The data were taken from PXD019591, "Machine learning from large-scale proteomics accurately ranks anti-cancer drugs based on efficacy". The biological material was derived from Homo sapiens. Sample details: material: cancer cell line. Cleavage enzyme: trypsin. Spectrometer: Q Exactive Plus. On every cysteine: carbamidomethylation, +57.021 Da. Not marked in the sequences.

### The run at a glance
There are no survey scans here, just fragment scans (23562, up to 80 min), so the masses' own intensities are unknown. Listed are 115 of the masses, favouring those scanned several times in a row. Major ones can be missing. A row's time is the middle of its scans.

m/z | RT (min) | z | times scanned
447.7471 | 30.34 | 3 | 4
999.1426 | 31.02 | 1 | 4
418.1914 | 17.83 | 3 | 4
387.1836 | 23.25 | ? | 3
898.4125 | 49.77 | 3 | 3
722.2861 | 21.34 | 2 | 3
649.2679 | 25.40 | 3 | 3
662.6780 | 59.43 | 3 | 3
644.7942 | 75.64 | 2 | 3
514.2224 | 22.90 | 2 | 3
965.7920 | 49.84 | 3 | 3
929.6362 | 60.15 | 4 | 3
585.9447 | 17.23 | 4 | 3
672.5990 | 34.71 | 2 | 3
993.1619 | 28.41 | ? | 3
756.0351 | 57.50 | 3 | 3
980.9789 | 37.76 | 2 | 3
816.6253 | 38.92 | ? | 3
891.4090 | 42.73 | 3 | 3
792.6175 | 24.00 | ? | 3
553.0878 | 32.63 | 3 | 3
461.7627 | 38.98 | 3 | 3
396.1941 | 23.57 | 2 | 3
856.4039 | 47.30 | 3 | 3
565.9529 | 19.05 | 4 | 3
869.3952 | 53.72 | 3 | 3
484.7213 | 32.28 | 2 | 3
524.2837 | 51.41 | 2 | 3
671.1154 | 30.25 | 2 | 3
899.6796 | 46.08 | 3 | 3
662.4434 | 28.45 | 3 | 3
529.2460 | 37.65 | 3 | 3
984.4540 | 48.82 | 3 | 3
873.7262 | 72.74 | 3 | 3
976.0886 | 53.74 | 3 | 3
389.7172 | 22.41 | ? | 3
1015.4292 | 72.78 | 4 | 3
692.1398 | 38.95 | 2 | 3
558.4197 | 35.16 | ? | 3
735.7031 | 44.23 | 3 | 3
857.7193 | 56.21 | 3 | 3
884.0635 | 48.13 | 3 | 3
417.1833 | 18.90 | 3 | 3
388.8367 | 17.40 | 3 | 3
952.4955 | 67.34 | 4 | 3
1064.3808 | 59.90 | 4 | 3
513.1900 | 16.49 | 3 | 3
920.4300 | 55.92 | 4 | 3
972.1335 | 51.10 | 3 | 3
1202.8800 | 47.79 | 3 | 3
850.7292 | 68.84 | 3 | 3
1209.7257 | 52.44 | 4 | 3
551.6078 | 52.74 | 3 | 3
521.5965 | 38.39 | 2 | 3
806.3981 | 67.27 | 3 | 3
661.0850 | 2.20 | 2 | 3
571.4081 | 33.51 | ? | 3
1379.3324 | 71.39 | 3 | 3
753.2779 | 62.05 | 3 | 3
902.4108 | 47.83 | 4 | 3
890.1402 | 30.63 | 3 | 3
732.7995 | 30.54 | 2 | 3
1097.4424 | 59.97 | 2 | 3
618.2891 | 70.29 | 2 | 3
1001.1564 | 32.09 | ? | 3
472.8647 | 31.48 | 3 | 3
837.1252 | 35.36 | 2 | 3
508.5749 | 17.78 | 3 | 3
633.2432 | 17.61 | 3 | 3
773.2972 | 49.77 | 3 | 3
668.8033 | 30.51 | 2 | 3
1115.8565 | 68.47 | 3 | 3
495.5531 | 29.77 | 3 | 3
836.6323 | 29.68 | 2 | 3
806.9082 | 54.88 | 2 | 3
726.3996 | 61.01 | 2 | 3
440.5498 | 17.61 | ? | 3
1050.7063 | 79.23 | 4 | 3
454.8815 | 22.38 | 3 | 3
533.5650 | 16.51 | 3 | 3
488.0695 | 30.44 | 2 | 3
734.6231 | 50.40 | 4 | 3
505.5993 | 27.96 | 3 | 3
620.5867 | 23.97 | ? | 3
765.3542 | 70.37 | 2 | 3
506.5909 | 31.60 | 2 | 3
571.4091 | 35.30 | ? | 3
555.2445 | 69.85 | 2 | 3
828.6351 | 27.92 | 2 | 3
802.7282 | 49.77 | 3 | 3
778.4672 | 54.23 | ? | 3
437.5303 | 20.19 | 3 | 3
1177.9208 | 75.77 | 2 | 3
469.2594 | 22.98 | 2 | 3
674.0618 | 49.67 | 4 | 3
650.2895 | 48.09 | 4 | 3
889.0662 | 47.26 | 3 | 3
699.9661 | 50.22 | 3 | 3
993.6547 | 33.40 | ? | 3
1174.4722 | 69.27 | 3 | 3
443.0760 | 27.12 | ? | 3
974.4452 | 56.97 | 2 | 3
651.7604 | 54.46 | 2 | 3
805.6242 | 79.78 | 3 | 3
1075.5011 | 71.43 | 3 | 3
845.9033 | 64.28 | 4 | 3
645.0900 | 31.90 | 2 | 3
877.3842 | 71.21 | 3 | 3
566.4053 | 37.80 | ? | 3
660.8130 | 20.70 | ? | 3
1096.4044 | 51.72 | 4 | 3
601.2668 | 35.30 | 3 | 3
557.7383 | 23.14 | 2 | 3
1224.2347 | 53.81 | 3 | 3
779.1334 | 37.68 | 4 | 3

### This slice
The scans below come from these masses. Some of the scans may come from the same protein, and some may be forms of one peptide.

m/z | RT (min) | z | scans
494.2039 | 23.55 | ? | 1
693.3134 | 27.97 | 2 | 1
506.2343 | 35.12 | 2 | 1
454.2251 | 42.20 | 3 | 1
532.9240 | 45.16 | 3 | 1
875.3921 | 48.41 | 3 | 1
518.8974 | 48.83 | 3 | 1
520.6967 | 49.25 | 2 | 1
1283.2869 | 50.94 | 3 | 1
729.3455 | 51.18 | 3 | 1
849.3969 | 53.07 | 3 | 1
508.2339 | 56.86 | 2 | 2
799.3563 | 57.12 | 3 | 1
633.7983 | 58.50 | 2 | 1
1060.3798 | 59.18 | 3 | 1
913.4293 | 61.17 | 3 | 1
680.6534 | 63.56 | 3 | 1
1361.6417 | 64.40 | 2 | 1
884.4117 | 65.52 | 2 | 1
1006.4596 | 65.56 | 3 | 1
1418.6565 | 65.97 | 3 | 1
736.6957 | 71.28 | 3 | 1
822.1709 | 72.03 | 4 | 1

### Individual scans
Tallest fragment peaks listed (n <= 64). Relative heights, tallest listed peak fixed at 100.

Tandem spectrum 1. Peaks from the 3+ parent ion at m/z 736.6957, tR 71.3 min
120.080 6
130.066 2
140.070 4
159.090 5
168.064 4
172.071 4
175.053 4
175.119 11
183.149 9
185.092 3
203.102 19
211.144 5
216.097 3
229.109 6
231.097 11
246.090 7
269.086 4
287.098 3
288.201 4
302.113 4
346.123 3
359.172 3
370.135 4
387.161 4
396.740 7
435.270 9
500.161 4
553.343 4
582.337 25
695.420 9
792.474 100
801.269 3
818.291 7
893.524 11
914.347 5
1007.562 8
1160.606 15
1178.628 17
Assignments:
- 175.119: y1 +R
- 288.201: y2 +I
- 435.270: y3 +F
- 582.337: y4 +F
- 695.420: y5 +I
- 792.474: y6 +P
- 396.740: y6 2+
- 893.524: y7 +T
- 1007.562: y8 +N
- 1178.628: y10 +GN
- 231.097: b2 +TE
- 346.123: b3 +D
- 818.291: b7
- 1160.606: y10-H2O
- 500.161: b5-NH3
- 801.269: b7-NH3
- 914.347: b8-NH3
- 203.102: a2
- 172.071: internal GN
- 183.149: internal PI-CO
- 211.144: internal PI
- 216.097: internal NT
- 287.098: internal DGN
- 302.113: internal WD
- 387.161: internal GNNT
- 120.080: imm(F)
- 159.090: imm(W)
Match: TEDGNWDLVGNNTPIFFIR, probability 0.99

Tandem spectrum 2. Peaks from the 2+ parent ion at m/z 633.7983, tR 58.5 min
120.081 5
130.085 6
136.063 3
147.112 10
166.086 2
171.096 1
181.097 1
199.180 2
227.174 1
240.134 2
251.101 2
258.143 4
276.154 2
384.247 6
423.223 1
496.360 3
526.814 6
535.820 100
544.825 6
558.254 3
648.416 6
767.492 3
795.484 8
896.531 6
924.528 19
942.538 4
Assignments:
- 147.112: y1 +K
- 276.154: y2 +E
- 423.223: y3 +F
- 227.174: b2 +IL
- 496.360: b4 +RL
- 130.085: y1-NH3
- 258.143: y2-H2O
- 199.180: a2
- 120.081: imm(F)
Match: ILRLS[+79.9663]T[+79.9663]FEK, probability 0.99

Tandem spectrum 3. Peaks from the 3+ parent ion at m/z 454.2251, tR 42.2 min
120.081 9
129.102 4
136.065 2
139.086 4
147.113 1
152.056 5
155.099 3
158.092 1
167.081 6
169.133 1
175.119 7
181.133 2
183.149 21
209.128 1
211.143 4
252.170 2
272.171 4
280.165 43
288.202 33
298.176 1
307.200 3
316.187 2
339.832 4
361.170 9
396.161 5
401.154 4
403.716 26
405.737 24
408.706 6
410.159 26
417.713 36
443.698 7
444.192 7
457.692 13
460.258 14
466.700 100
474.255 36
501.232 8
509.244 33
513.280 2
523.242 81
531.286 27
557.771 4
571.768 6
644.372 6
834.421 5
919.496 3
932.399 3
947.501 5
Assignments:
- 316.187: y3 +PIS
- 410.159: b6 2+
- 932.399: b7 +L
- 466.700: b7 2+
- 523.242: b8 2+ +I
- 571.768: b9 2+ +P
- 298.176: y3-H2O
- 361.170: b6-H3PO4 2+
- 401.154: b6-H2O 2+
- 834.421: b7-H3PO4
- 417.713: b7-H3PO4 2+
- 457.692: b7-H2O 2+
- 947.501: b8-H3PO4
- 474.255: b8-H3PO4 2+
- 183.149: internal IP-CO
- 211.143: internal IP
Match: KRS[+79.9663]DDHLIPIS, probability 0.90

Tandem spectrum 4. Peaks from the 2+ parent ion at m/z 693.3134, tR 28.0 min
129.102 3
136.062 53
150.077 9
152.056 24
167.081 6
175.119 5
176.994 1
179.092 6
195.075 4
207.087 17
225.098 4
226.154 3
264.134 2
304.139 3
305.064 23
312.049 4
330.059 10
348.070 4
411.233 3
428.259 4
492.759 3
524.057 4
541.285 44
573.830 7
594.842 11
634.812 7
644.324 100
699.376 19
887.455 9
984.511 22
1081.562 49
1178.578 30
Assignments:
- 175.119: y1 +R
- 428.259: y4 +PGV
- 699.376: y7 +PSS
- 887.455: y9 +ST
- 984.511: y10 +P
- 492.759: y10 2+
- 1081.562: y11 +P
- 541.285: y11 2+
- 305.064: b2 +HS[+79.9663]
- 411.233: y4-NH3
- 207.087: b2-H3PO4
- 304.139: b3-H3PO4
- 644.324: prec-H3PO4 2+
Match: HS[+79.9663]PPSTPSSPGVR, probability 0.99

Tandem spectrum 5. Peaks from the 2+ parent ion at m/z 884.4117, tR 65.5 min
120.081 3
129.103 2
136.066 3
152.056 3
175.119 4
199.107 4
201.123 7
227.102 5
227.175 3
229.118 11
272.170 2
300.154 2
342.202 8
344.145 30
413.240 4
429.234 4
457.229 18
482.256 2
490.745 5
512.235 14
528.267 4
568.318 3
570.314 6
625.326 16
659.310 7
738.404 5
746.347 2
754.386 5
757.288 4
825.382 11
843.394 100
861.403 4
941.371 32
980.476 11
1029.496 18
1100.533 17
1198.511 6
Assignments:
- 175.119: y1 +R
- 757.288: y7
- 941.371: y9 +PS
- 1198.511: y12 +ASV
- 229.118: b2 +DL
- 344.145: b3 +D
- 457.229: b4 +L
- 570.314: b5 +L
- 659.310: y7-H3PO4
- 746.347: y8-H3PO4
- 843.394: y9-H3PO4
- 1029.496: y11-H3PO4
- 1100.533: y12-H3PO4
- 201.123: a2
- 429.234: a4
- 227.175: internal LL
- 342.202: internal LDL
- 413.240: internal DLLA
Match: DLDLLASVPSPSSS[+79.9663]GSR, probability 0.25 / DLDLLASVPSPSSSGS[+79.9663]R, probability 0.25 / DLDLLASVPSPSS[+79.9663]SGSR, probability 0.25 / DLDLLASVPSPS[+79.9663]SSGSR, probability 0.20
Positional isomers that this scan does not fully resolve.

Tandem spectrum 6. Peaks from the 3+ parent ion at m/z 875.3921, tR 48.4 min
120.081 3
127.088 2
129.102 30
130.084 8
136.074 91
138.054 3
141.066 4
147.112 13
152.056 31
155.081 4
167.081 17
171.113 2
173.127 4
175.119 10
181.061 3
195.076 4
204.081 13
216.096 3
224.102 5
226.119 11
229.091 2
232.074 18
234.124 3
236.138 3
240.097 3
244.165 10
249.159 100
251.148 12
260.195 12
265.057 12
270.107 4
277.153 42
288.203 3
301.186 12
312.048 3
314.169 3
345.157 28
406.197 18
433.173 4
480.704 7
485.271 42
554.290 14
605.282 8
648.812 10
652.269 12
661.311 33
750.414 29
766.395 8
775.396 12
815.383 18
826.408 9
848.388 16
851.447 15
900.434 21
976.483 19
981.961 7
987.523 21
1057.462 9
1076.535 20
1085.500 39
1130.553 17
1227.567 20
Assignments:
- 147.112: y1 +K
- 244.165: y2 +P
- 301.186: y3 +G
- 485.271: y5 +PS
- 652.269: y6 +S[+79.9663]
- 848.388: y8 +PV
- 277.153: b2 +YL
- 406.197: b3 +E
- 129.102: y1-H2O
- 130.084: y1-NH3
- 554.290: y6-H3PO4
- 750.414: y8-H3PO4
- 1085.500: y11-H3PO4
- 815.383: y17-H3PO4 2+
- 900.434: y19-H3PO4 2+
- 981.961: y20-H3PO4 2+
- 249.159: a2
- 127.088: internal GP-CO
- 155.081: internal GP
- 171.113: internal GL
- 265.057: internal S[+79.9663]P
- 314.169: internal LEA
- 136.074: imm(Y)
Match: YLEASYGLGQGSSKPAS[+79.9663]PVS[+79.9663]PSGPK, probability 0.98

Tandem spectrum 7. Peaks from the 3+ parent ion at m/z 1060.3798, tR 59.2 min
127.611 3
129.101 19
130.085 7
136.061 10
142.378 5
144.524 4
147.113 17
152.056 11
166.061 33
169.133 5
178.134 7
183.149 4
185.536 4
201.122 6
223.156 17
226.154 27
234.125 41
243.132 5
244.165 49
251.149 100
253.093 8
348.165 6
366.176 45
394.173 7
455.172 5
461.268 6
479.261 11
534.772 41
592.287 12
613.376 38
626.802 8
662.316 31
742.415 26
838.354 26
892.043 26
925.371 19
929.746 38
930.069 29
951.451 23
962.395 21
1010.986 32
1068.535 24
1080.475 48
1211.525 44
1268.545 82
Assignments:
- 147.113: y1 +K
- 244.165: y2 +P
- 613.376: y6
- 742.415: y7 +E
- 251.149: b2 +IH
- 366.176: b3 +D
- 479.261: b4 +L
- 838.354: b7 +EDD
- 951.451: b8 +L
- 1080.475: b9 +E
- 1211.525: b10 +M
- 129.101: y1-H2O
- 130.085: y1-NH3
- 226.154: y2-H2O
- 1068.535: y11-H3PO4
- 534.772: y11-H3PO4 2+
- 592.287: y12-H3PO4 2+
- 348.165: b3-H2O
- 223.156: a2
- 243.132: internal LE
- 253.093: internal HD
Match: IHDLEDDLEMS[+79.9663]S[+79.9663]DAS[+79.9663]DAS[+79.9663]GEEGGRVPK, probability 0.90

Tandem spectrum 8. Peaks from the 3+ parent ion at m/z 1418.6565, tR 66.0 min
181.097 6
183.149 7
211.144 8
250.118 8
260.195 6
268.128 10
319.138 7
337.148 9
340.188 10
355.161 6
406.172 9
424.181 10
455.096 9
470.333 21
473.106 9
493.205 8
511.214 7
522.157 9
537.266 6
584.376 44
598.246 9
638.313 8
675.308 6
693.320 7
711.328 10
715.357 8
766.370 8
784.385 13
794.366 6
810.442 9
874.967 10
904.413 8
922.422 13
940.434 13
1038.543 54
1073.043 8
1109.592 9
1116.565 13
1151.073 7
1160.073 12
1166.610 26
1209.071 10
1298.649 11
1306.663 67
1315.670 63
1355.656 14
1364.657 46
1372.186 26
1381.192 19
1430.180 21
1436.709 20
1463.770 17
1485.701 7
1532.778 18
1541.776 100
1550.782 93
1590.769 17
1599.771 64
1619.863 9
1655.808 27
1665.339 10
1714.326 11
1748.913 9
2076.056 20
Assignments:
- 260.195: y2 +LK
- 470.333: y4 +PL
- 584.376: y5 +N
- 1109.592: y10
- 1166.610: y11 +G
- 1463.770: y14 +PTV
- 1619.863: y15 +R
- 810.442: y15 2+
- 1748.913: y16 +E
- 874.967: y16 2+
- 2076.056: y19 +PTE
- 1038.543: y19 2+
- 1209.071: y22 2+ +SSS[+79.9663]
- 1364.657: y25 2+ +PTL
- 1430.180: y26 2+ +M
- 1599.771: y29 2+ +PIE
- 1714.326: y31 2+ +TQ
- 1073.043: y20-H3PO4 2+
- 1116.565: y21-H3PO4 2+
- 1160.073: y22-H3PO4 2+
- 1315.670: y25-H3PO4 2+
- 1355.656: y25-H2O 2+
- 1381.192: y26-H3PO4 2+
- 1485.701: y27-H2O 2+
- 1550.782: y29-H3PO4 2+
- 1590.769: y29-H2O 2+
- 1665.339: y31-H3PO4 2+
- 522.157: b5-H2O
- 183.149: internal PI-CO
- 211.144: internal PI
- 340.188: internal PIE
Match: SSS[+79.9663]PTSSLTQPIEMPTLSSS[+79.9663]PTEERPTVGPGQQDNPLLK, probability 0.50 / SS[+79.9663]SPTSSLTQPIEMPTLSSS[+79.9663]PTEERPTVGPGQQDNPLLK, probability 0.10 / S[+79.9663]SSPTSSLTQPIEMPTLSSS[+79.9663]PTEERPTVGPGQQDNPLLK, probability 0.10 / something unlisted, probability 0.30
Positional isomers that this scan does not fully resolve.

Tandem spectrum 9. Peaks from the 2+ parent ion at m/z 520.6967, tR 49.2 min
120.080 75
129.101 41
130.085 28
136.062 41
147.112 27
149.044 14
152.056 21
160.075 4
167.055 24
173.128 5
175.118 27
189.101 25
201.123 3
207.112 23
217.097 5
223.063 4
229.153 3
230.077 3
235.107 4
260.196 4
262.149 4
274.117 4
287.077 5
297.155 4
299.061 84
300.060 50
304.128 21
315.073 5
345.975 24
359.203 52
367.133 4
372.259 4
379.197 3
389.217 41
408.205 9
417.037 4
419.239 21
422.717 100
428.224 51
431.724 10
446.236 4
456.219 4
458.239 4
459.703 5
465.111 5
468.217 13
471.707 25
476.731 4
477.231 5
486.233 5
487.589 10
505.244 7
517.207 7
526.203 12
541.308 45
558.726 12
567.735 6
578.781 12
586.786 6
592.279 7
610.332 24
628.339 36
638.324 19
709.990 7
Assignments:
- 175.118: y1 +R
- 262.149: y2 +S
- 359.203: y3 +P
- 526.203: y4 +S[+79.9663]
- 315.073: b2 +S[+79.9663]F
- 428.224: y4-H3PO4
- 541.308: y5-H3PO4
- 628.339: y6-H3PO4
- 217.097: b2-H3PO4
- 304.128: b3-H3PO4
- 287.077: a2
- 471.707: prec-H3PO4 2+
- 120.080: imm(F)
Match: S[+79.9663]FSIS[+79.9663]PSR, probability 0.99

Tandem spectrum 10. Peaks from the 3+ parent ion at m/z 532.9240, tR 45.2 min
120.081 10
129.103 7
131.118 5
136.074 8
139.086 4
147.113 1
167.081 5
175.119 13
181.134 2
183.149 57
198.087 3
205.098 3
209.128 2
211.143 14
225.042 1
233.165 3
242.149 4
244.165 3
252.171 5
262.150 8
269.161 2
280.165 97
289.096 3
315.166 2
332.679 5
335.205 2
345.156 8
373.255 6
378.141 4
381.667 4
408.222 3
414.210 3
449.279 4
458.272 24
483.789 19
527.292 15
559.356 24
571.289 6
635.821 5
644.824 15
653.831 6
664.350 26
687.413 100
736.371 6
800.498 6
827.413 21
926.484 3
Assignments: -
Match: unidentified

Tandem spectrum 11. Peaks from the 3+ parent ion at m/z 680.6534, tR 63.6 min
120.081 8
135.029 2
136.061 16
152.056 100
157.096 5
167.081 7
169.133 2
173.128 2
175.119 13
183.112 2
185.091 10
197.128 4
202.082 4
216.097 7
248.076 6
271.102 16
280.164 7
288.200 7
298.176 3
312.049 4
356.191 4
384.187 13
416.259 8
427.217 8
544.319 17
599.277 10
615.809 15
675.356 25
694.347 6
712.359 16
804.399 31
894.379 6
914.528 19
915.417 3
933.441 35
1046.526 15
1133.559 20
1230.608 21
Assignments:
- 175.119: y1 +R
- 288.200: y2 +L
- 416.259: y3 +Q
- 544.319: y4 +Q
- 675.356: y5 +M
- 804.399: y6 +E
- 933.441: y7 +E
- 1046.526: y8 +L
- 1133.559: y9 +S
- 1230.608: y10 +P
- 615.809: y10 2+
- 202.082: b2 +SN
- 271.102: b3-H3PO4
- 384.187: b4-H3PO4
- 599.277: b6-H3PO4
- 712.359: b7-H3PO4
- 157.096: internal PS-CO
- 167.081: internal PS-H2O
- 185.091: internal PS
- 216.097: internal SQ
- 280.164: internal IPS-H2O
- 298.176: internal IPS
- 427.217: internal PSLE
Match: SNS[+79.9663]ISQIPSLEEMQQLR, probability 0.75 / SNSIS[+79.9663]QIPSLEEMQQLR, probability 0.20
Positional isomers that this scan does not fully resolve.

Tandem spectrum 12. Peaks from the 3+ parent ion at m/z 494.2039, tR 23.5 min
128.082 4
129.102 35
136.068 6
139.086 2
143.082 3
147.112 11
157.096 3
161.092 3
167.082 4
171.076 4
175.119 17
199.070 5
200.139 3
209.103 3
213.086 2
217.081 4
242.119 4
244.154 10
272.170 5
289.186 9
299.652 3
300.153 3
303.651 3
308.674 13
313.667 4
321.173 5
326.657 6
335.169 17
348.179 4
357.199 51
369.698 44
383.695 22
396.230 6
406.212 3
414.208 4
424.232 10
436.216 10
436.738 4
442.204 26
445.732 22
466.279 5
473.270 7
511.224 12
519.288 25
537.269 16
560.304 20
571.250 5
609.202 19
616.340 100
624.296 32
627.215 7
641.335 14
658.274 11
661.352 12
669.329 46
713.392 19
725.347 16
Assignments:
- 147.112: y1 +K
- 289.186: y3 +AA
- 436.216: y4 +M[+15.9949]
- 537.269: y5 +T
- 624.296: y6 +S
- 725.347: y7 +T
- 627.215: b5
- 129.102: y1-H2O
- 200.139: y2-H2O
- 473.270: y5-CH4SO
- 560.304: y6-CH4SO
- 303.651: y6-H2O 2+
- 661.352: y7-CH4SO
- 442.204: b4-H3PO4
- 609.202: b5-H2O
- 658.274: b6-H3PO4
Match: S[+79.9663]RSESETSTM[+15.9949]AAK, probability 0.50 / SRS[+79.9663]ESETSTM[+15.9949]AAK, probability 0.45
Positional isomers that this scan does not fully resolve.

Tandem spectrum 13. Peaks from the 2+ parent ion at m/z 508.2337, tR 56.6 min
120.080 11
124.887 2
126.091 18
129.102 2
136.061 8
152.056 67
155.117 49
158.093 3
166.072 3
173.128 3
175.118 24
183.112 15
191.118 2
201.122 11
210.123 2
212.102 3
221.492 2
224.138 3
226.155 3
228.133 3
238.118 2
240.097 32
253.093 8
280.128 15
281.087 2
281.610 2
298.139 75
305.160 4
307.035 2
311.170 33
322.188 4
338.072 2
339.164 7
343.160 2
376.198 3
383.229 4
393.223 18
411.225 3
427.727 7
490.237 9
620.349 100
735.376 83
Assignments:
- 175.118: y1 +R
- 322.188: y2 +F
- 393.223: y3 +A
- 620.349: y5 +IN
- 735.376: y6 +D
- 281.087: b2 +S[+79.9663]L
- 158.093: y1-NH3
- 305.160: y2-NH3
- 376.198: y3-NH3
- 490.237: y4-NH3
- 183.112: b2-H3PO4
- 298.139: b3-H3PO4
- 411.225: b4-H3PO4
- 253.093: a2
- 228.133: internal IN
- 343.160: internal DIN
- 120.080: imm(F)
Match: S[+79.9663]LDINAFR, probability 0.99

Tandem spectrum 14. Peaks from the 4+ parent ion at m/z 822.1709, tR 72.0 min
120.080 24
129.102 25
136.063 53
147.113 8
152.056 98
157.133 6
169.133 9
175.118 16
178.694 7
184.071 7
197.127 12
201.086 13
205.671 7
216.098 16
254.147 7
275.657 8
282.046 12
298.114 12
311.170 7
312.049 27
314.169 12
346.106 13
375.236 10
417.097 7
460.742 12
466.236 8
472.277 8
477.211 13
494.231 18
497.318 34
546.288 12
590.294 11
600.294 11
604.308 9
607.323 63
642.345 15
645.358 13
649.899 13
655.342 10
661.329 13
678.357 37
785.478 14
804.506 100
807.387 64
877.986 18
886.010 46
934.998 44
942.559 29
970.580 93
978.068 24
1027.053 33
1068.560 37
Assignments:
- 175.118: y1 +R
- 497.318: y4 +PPK
- 804.506: y7 +PPL
- 1068.560: y9 +PS[+79.9663]
- 642.345: y11 2+ +SK
- 877.986: y16 2+
- 934.998: y17 2+ +N
- 1027.053: y19 2+ +AI
- 282.046: b2 +NS[+79.9663]
- 970.580: y9-H3PO4
- 649.899: y12-H3PO4 2+
- 785.478: y15-H3PO4 2+
- 886.010: y17-H3PO4 2+
- 942.559: y18-H3PO4 2+
- 978.068: y19-H3PO4 2+
- 184.071: b2-H3PO4
- 298.114: b3-H3PO4
- 494.231: b5-H3PO4
- 607.323: b6-H3PO4
- 678.357: b7-H3PO4
- 169.133: internal PV-CO
- 197.127: internal PV
- 201.086: internal AE
- 216.098: internal SQ
- 311.170: internal NPV
- 314.169: internal IAE
Match: NS[+79.9663]NPVIAELSQAINSGTLLSKPS[+79.9663]PPLPPKR, probability 0.99

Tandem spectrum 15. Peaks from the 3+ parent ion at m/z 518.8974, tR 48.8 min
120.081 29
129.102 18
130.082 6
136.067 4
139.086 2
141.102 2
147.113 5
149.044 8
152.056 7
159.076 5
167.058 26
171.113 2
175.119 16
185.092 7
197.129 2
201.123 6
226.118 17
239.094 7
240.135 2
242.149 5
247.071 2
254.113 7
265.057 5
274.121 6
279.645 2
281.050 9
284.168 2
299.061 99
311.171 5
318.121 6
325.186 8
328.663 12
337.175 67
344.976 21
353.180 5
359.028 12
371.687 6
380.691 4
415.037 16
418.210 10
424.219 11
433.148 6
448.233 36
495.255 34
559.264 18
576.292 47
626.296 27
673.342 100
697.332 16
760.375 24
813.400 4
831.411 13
Assignments:
- 175.119: y1 +R
- 448.233: y3 +LC
- 576.292: y4 +Q
- 673.342: y5 +P
- 337.175: y5 2+
- 760.375: y6 +S
- 380.691: y6 2+
- 831.411: y7 +A
- 265.057: b2 +S[+79.9663]P
- 318.121: y2-NH3
- 559.264: y4-NH3
- 328.663: y5-NH3 2+
- 371.687: y6-H2O 2+
- 813.400: y7-H2O
- 254.113: b3-H3PO4
- 353.180: b4-H3PO4
- 433.148: b4-H2O
- 424.219: b5-H3PO4
- 495.255: b6-H3PO4
- 626.296: b7-H3PO4
- 697.332: b8-H3PO4
- 159.076: internal AS
- 171.113: internal VA
- 185.092: internal PS
- 226.118: internal PQ
- 242.149: internal QL
- 274.121: internal LC
Match: S[+79.9663]PSVAAMASPQLCR, probability 0.70 / SPS[+79.9663]VAAMASPQLCR, probability 0.25
Positional isomers that this scan does not fully resolve.

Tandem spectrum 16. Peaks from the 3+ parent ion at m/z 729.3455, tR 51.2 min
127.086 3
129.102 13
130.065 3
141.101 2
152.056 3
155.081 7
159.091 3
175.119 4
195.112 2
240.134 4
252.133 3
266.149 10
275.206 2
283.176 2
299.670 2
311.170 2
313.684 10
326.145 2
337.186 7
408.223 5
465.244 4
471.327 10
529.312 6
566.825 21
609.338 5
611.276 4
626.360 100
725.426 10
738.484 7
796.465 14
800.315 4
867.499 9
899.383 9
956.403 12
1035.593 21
Assignments:
- 175.119: y1 +R
- 529.312: y5
- 626.360: y6 +P
- 313.684: y6 2+
- 725.426: y7 +V
- 796.465: y8 +A
- 867.499: y9 +A
- 1035.593: y11 +PA
- 566.825: y12 2+ +P
- 609.338: y6-NH3
- 326.145: b5-H3PO4
- 800.315: b10-H3PO4
- 899.383: b11-H3PO4
- 956.403: b12-H3PO4
- 127.086: internal GP-CO
- 155.081: internal GP
- 195.112: internal PP
- 240.134: internal PAA
- 252.133: internal GPP
- 266.149: internal PPA
- 311.170: internal PAAA
- 337.186: internal PPAA
- 408.223: internal PPAAA
Match: AAS[+79.9663]GGSGSENVGPPAAAVPGPLSR, probability 0.45 / AASGGSGS[+79.9663]ENVGPPAAAVPGPLSR, probability 0.20 / AASGGS[+79.9663]GSENVGPPAAAVPGPLSR, probability 0.20
Positional isomers that this scan does not fully resolve.

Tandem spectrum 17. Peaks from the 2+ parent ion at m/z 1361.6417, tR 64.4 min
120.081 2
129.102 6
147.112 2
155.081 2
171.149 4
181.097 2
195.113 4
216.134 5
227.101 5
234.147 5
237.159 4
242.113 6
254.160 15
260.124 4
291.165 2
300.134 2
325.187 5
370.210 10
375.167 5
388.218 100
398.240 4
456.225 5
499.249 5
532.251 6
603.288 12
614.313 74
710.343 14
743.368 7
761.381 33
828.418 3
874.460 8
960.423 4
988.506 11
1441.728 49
Assignments:
- 147.112: y1 +K
- 234.147: y2 +S
- 291.165: y3 +G
- 388.218: y4 +P
- 614.313: y6 +PE
- 761.381: y7 +F
- 874.460: y8 +L
- 988.506: y9 +N
- 1441.728: y13
- 743.368: b8
- 129.102: y1-H2O
- 216.134: y2-H2O
- 370.210: y4-H2O
- 499.249: y5-H2O
- 325.187: b4-H2O
- 456.225: b5-H2O
- 171.149: a2
- 155.081: internal PG
- 227.101: internal PE
- 242.113: internal PGS
- 375.167: internal VGSM
- 120.081: imm(F)
Match: VVGSMPTAGSAGS[+79.9663]VPENLNLFPEPGSK, probability 0.55 / VVGSMPTAGS[+79.9663]AGSVPENLNLFPEPGSK, probability 0.15 / VVGS[+79.9663]MPTAGSAGSVPENLNLFPEPGSK, probability 0.15 / something unlisted, probability 0.15
Positional isomers that this scan does not fully resolve.

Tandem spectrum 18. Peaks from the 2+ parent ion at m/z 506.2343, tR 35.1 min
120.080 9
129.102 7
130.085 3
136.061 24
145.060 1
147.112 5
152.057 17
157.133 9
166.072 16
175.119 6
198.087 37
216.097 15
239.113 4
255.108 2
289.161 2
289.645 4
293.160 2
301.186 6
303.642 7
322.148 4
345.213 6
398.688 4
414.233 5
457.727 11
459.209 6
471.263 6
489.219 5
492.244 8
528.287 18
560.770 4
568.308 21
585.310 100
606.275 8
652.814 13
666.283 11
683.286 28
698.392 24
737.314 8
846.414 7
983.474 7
Assignments:
- 175.119: y1 +R
- 289.161: y2 +N
- 683.286: y6
- 398.688: y7 2+ +L
- 145.060: b2 +GS
- 216.097: b3 +A
- 471.263: y4-H3PO4
- 528.287: y5-H3PO4
- 585.310: y6-H3PO4
- 293.160: y6-H3PO4 2+
- 698.392: y7-H3PO4
- 198.087: b3-H2O
Match: GSALGGS[+79.9663]LNR, probability 0.98

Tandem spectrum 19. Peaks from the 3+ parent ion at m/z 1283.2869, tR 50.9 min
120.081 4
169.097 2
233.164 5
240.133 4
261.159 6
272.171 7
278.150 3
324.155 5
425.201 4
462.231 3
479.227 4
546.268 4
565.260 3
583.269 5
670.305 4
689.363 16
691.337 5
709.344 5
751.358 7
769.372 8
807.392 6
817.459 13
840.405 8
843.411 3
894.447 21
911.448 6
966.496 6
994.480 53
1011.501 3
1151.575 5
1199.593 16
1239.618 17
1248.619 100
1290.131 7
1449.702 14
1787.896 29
Assignments:
- 278.150: y2 +MK
- 479.227: y4 +SN
- 689.363: y6 +PL
- 817.459: y7 +K
- 1248.619: y12
- 1449.702: y14 +NS
- 1787.896: y18
- 894.447: y18 2+
- 261.159: b2 +IF
- 843.411: b8
- 1239.618: y26-H3PO4 2+
- 1290.131: y27-H3PO4 2+
- 1011.501: b10-H2O
- 233.164: a2
- 169.097: internal AP
- 240.133: internal APA
- 324.155: internal PPE
- 425.201: internal PPET
- 583.269: internal PPETSA
- 120.081: imm(F)
Match: IFPPETSASVAATPPPS[+79.9663]TASAPAAVNSSASADKPLSNMK, probability 0.30 / IFPPETSASVAAT[+79.9663]PPPSTASAPAAVNSSASADKPLSNMK, probability 0.25 / IFPPETSASVAATPPPSTAS[+79.9663]APAAVNSSASADKPLSNMK, probability 0.15 / IFPPETSASVAATPPPST[+79.9663]ASAPAAVNSSASADKPLSNMK, probability 0.15 / something unlisted, probability 0.15
Positional isomers that this scan does not fully resolve.

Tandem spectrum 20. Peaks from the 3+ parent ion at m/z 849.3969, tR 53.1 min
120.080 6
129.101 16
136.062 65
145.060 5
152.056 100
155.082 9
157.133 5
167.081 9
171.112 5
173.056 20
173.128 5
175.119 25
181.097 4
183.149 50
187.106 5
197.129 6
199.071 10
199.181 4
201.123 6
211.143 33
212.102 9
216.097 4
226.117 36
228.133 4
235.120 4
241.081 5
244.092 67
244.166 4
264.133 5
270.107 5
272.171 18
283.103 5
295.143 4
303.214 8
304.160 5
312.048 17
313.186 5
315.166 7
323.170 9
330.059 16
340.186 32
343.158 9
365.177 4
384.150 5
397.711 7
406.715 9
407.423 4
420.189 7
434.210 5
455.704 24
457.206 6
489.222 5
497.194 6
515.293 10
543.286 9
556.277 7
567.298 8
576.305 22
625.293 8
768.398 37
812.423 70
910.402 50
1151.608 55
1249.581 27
Assignments:
- 175.119: y1 +R
- 304.160: y2 +E
- 910.402: y7
- 455.704: y7 2+
- 1249.581: y10 +PIE
- 625.293: y10 2+
- 173.056: b2 +DG
- 244.092: b3 +A
- 343.158: b4 +V
- 457.206: b5 +N
- 812.423: y7-H3PO4
- 406.715: y7-H3PO4 2+
- 1151.608: y10-H3PO4
- 576.305: y10-H3PO4 2+
- 497.194: b6-NH3
- 145.060: a2
- 216.097: a3
- 315.166: a4
- 228.133: internal GAV
- 340.186: internal PIE
Match: DGAVNGPSVVGDQTPIEPQTS[+79.9663]IER, probability 0.60 / DGAVNGPSVVGDQTPIEPQT[+79.9663]SIER, probability 0.30
Positional isomers that this scan does not fully resolve.

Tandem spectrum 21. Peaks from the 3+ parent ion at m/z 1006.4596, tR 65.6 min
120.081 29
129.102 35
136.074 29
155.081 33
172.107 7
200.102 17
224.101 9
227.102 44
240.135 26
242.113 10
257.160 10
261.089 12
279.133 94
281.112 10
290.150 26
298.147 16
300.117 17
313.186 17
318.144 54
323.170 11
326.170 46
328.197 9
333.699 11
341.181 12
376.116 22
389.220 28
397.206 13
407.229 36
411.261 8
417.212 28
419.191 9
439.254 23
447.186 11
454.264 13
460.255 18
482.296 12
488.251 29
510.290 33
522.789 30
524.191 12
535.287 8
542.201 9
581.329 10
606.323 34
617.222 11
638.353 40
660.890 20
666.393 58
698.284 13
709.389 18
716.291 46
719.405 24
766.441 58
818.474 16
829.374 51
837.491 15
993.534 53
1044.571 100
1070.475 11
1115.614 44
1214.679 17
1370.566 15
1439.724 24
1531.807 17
Assignments:
- 279.133: y2 +PY
- 407.229: y3 +K
- 535.287: y4 +Q
- 606.323: y5 +A
- 719.405: y6 +L
- 818.474: y7 +V
- 1044.571: y9 +PE
- 522.789: y9 2+
- 1115.614: y10 +A
- 1214.679: y11 +V
- 1531.807: y14 +PGY
- 261.089: b2 +ME
- 376.116: b3 +D
- 617.222: b6 +PGS
- 716.291: b7 +V
- 829.374: b8 +L
- 389.220: y3-H2O
- 698.284: b7-H2O
- 1070.475: b11-H2O
- 224.101: internal PGS-H2O
- 242.113: internal PGS
- 313.186: internal LAQ
- 318.144: internal PGY
- 326.170: internal PEV
- 328.197: internal AQK
- 341.181: internal PGSV
- 397.206: internal VAPE
- 417.212: internal PGYV
- 439.254: internal PEVL
- 454.264: internal PGSVL
- 488.251: internal PGYVA
- 510.290: internal PEVLA
- 638.353: internal PEVLAQ
- 136.074: imm(Y)
Match: MEDPGSVLSTACGT[+79.9663]PGYVAPEVLAQKPY, probability 0.75 / MEDPGSVLS[+79.9663]TACGTPGYVAPEVLAQKPY, probability 0.10 / MEDPGSVLST[+79.9663]ACGTPGYVAPEVLAQKPY, probability 0.10
Positional isomers that this scan does not fully resolve.

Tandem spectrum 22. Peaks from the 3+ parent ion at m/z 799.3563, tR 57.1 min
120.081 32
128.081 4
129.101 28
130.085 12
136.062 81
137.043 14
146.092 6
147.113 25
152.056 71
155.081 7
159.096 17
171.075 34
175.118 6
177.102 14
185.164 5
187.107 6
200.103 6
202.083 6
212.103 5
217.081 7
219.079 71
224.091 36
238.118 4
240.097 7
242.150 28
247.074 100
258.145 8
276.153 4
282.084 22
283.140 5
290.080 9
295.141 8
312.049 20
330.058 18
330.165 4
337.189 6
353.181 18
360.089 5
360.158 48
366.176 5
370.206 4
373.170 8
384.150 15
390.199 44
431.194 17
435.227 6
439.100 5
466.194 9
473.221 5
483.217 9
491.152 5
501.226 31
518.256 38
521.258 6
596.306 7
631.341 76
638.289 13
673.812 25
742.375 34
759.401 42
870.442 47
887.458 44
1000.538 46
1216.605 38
Assignments:
- 147.113: y1 +K
- 276.153: y2 +E
- 390.199: y3 +N
- 518.256: y4 +Q
- 631.341: y5 +L
- 759.401: y6 +Q
- 887.458: y7 +Q
- 1000.538: y8 +L
- 1216.605: y10 +SE
- 247.074: b2 +DM
- 360.158: b3 +L
- 431.194: b4 +A
- 129.101: y1-H2O
- 130.085: y1-NH3
- 258.145: y2-H2O
- 373.170: y3-NH3
- 501.226: y4-NH3
- 742.375: y6-NH3
- 870.442: y7-NH3
- 435.227: y7-H2O 2+
- 219.079: a2
- 200.103: internal AQ
- 202.083: internal SN
- 217.081: internal ES
- 242.150: internal LQ
- 290.080: internal CE
- 330.165: internal SEL
- 370.206: internal LQQ
- 491.152: internal CESN
Match: DMLAQCESNMSELQQLQNEK, probability 0.99

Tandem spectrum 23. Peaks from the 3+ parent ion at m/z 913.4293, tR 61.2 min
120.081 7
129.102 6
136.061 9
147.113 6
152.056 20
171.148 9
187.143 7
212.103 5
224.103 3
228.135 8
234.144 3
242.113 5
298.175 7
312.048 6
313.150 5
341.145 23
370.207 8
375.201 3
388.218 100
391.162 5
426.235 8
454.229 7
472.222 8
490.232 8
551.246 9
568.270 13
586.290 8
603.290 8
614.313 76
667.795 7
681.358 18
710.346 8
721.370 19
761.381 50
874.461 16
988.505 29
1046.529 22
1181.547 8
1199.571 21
Assignments:
- 147.113: y1 +K
- 234.144: y2 +S
- 388.218: y4 +PG
- 614.313: y6 +PE
- 761.381: y7 +F
- 874.461: y8 +L
- 988.505: y9 +N
- 721.370: y13 2+
- 490.232: b5
- 129.102: y1-H2O
- 370.207: y4-H2O
- 426.235: b5-CH4SO
- 472.222: b5-H2O
- 1199.571: b14-H3PO4
- 171.148: a2
- 224.103: internal PGS-H2O
- 228.135: internal NL
- 242.113: internal PGS
- 341.145: internal PEN
- 375.201: internal NLF
- 391.162: internal VGSM[+15.9949]
- 454.229: internal PENL
- 568.270: internal PENLN
- 681.358: internal PENLNL
- 120.081: imm(F)
Match: VVGSM[+15.9949]PTAGSAGS[+79.9663]VPENLNLFPEPGSK, probability 0.45 / VVGSM[+15.9949]PTAGS[+79.9663]AGSVPENLNLFPEPGSK, probability 0.25 / VVGSM[+15.9949]PT[+79.9663]AGSAGSVPENLNLFPEPGSK, probability 0.15 / something unlisted, probability 0.15
Positional isomers that this scan does not fully resolve.

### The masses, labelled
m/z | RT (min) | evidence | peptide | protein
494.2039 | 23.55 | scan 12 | S[+79.9663]RSESETSTM[+15.9949]AAK (site uncertain) | ARK2N
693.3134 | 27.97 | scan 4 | HS[+79.9663]PPSTPSSPGVR | RCSD1
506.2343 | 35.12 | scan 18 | GSALGGS[+79.9663]LNR | SRF
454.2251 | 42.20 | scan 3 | KRS[+79.9663]DDHLIPIS | MCOLN2
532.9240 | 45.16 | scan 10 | unassigned | -
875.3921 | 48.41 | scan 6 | YLEASYGLGQGSSKPAS[+79.9663]PVS[+79.9663]PSGPK | SH2D3C
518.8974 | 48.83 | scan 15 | S[+79.9663]PSVAAMASPQLCR (site uncertain) | MPST
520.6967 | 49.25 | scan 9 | S[+79.9663]FSIS[+79.9663]PSR | SON
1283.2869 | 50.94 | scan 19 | IFPPETSASVAATPPPS[+79.9663]TASAPAAVNSSASADKPLSNMK (site uncertain) | PARP1
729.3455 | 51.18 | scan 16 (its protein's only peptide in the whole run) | AAS[+79.9663]GGSGSENVGPPAAAVPGPLSR (site uncertain) | TAOK2 (rests on one peptide)
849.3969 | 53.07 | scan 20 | DGAVNGPSVVGDQTPIEPQTS[+79.9663]IER (site uncertain) | NASP
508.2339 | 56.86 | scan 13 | S[+79.9663]LDINAFR | SMAP2
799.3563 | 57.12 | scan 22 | DMLAQCESNMSELQQLQNEK | STK10
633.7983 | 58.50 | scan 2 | ILRLS[+79.9663]T[+79.9663]FEK | STK10
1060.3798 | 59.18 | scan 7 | IHDLEDDLEMS[+79.9663]S[+79.9663]DAS[+79.9663]DAS[+79.9663]GEEGGRVPK | GTF2F1
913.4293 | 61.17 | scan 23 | VVGSM[+15.9949]PTAGSAGS[+79.9663]VPENLNLFPEPGSK (site uncertain) | SMAP2
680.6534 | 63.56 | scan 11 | SNS[+79.9663]ISQIPSLEEMQQLR (site uncertain) | TAB2
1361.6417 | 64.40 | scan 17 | VVGSMPTAGSAGS[+79.9663]VPENLNLFPEPGSK (site uncertain) | SMAP2
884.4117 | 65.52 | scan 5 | DLDLLASVPSPSSS[+79.9663]GSR (site uncertain) | SMAP2
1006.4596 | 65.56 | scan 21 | MEDPGSVLSTACGT[+79.9663]PGYVAPEVLAQKPY (site uncertain) | CAMK1
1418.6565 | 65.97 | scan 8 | SSS[+79.9663]PTSSLTQPIEMPTLSSS[+79.9663]PTEERPTVGPGQQDNPLLK (uncertain) | KDM3B, if the peptide is right
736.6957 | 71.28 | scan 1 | TEDGNWDLVGNNTPIFFIR | CAT
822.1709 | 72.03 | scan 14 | NS[+79.9663]NPVIAELSQAINSGTLLSKPS[+79.9663]PPLPPKR | PHACTR4

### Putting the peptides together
- Scans 2 and 22: 2 peptides of Serine/threonine-protein kinase 10 (STK10, O94804). These scans cover residues 9-17 and 868-887 of its 968 residues.
- Scans 5, 13, 17 and 23: 3 peptides of Stromal membrane-associated protein 2 (SMAP2, Q8WU79). These scans cover residues 127-134, 210-226 and 228-254 of its 429 residues.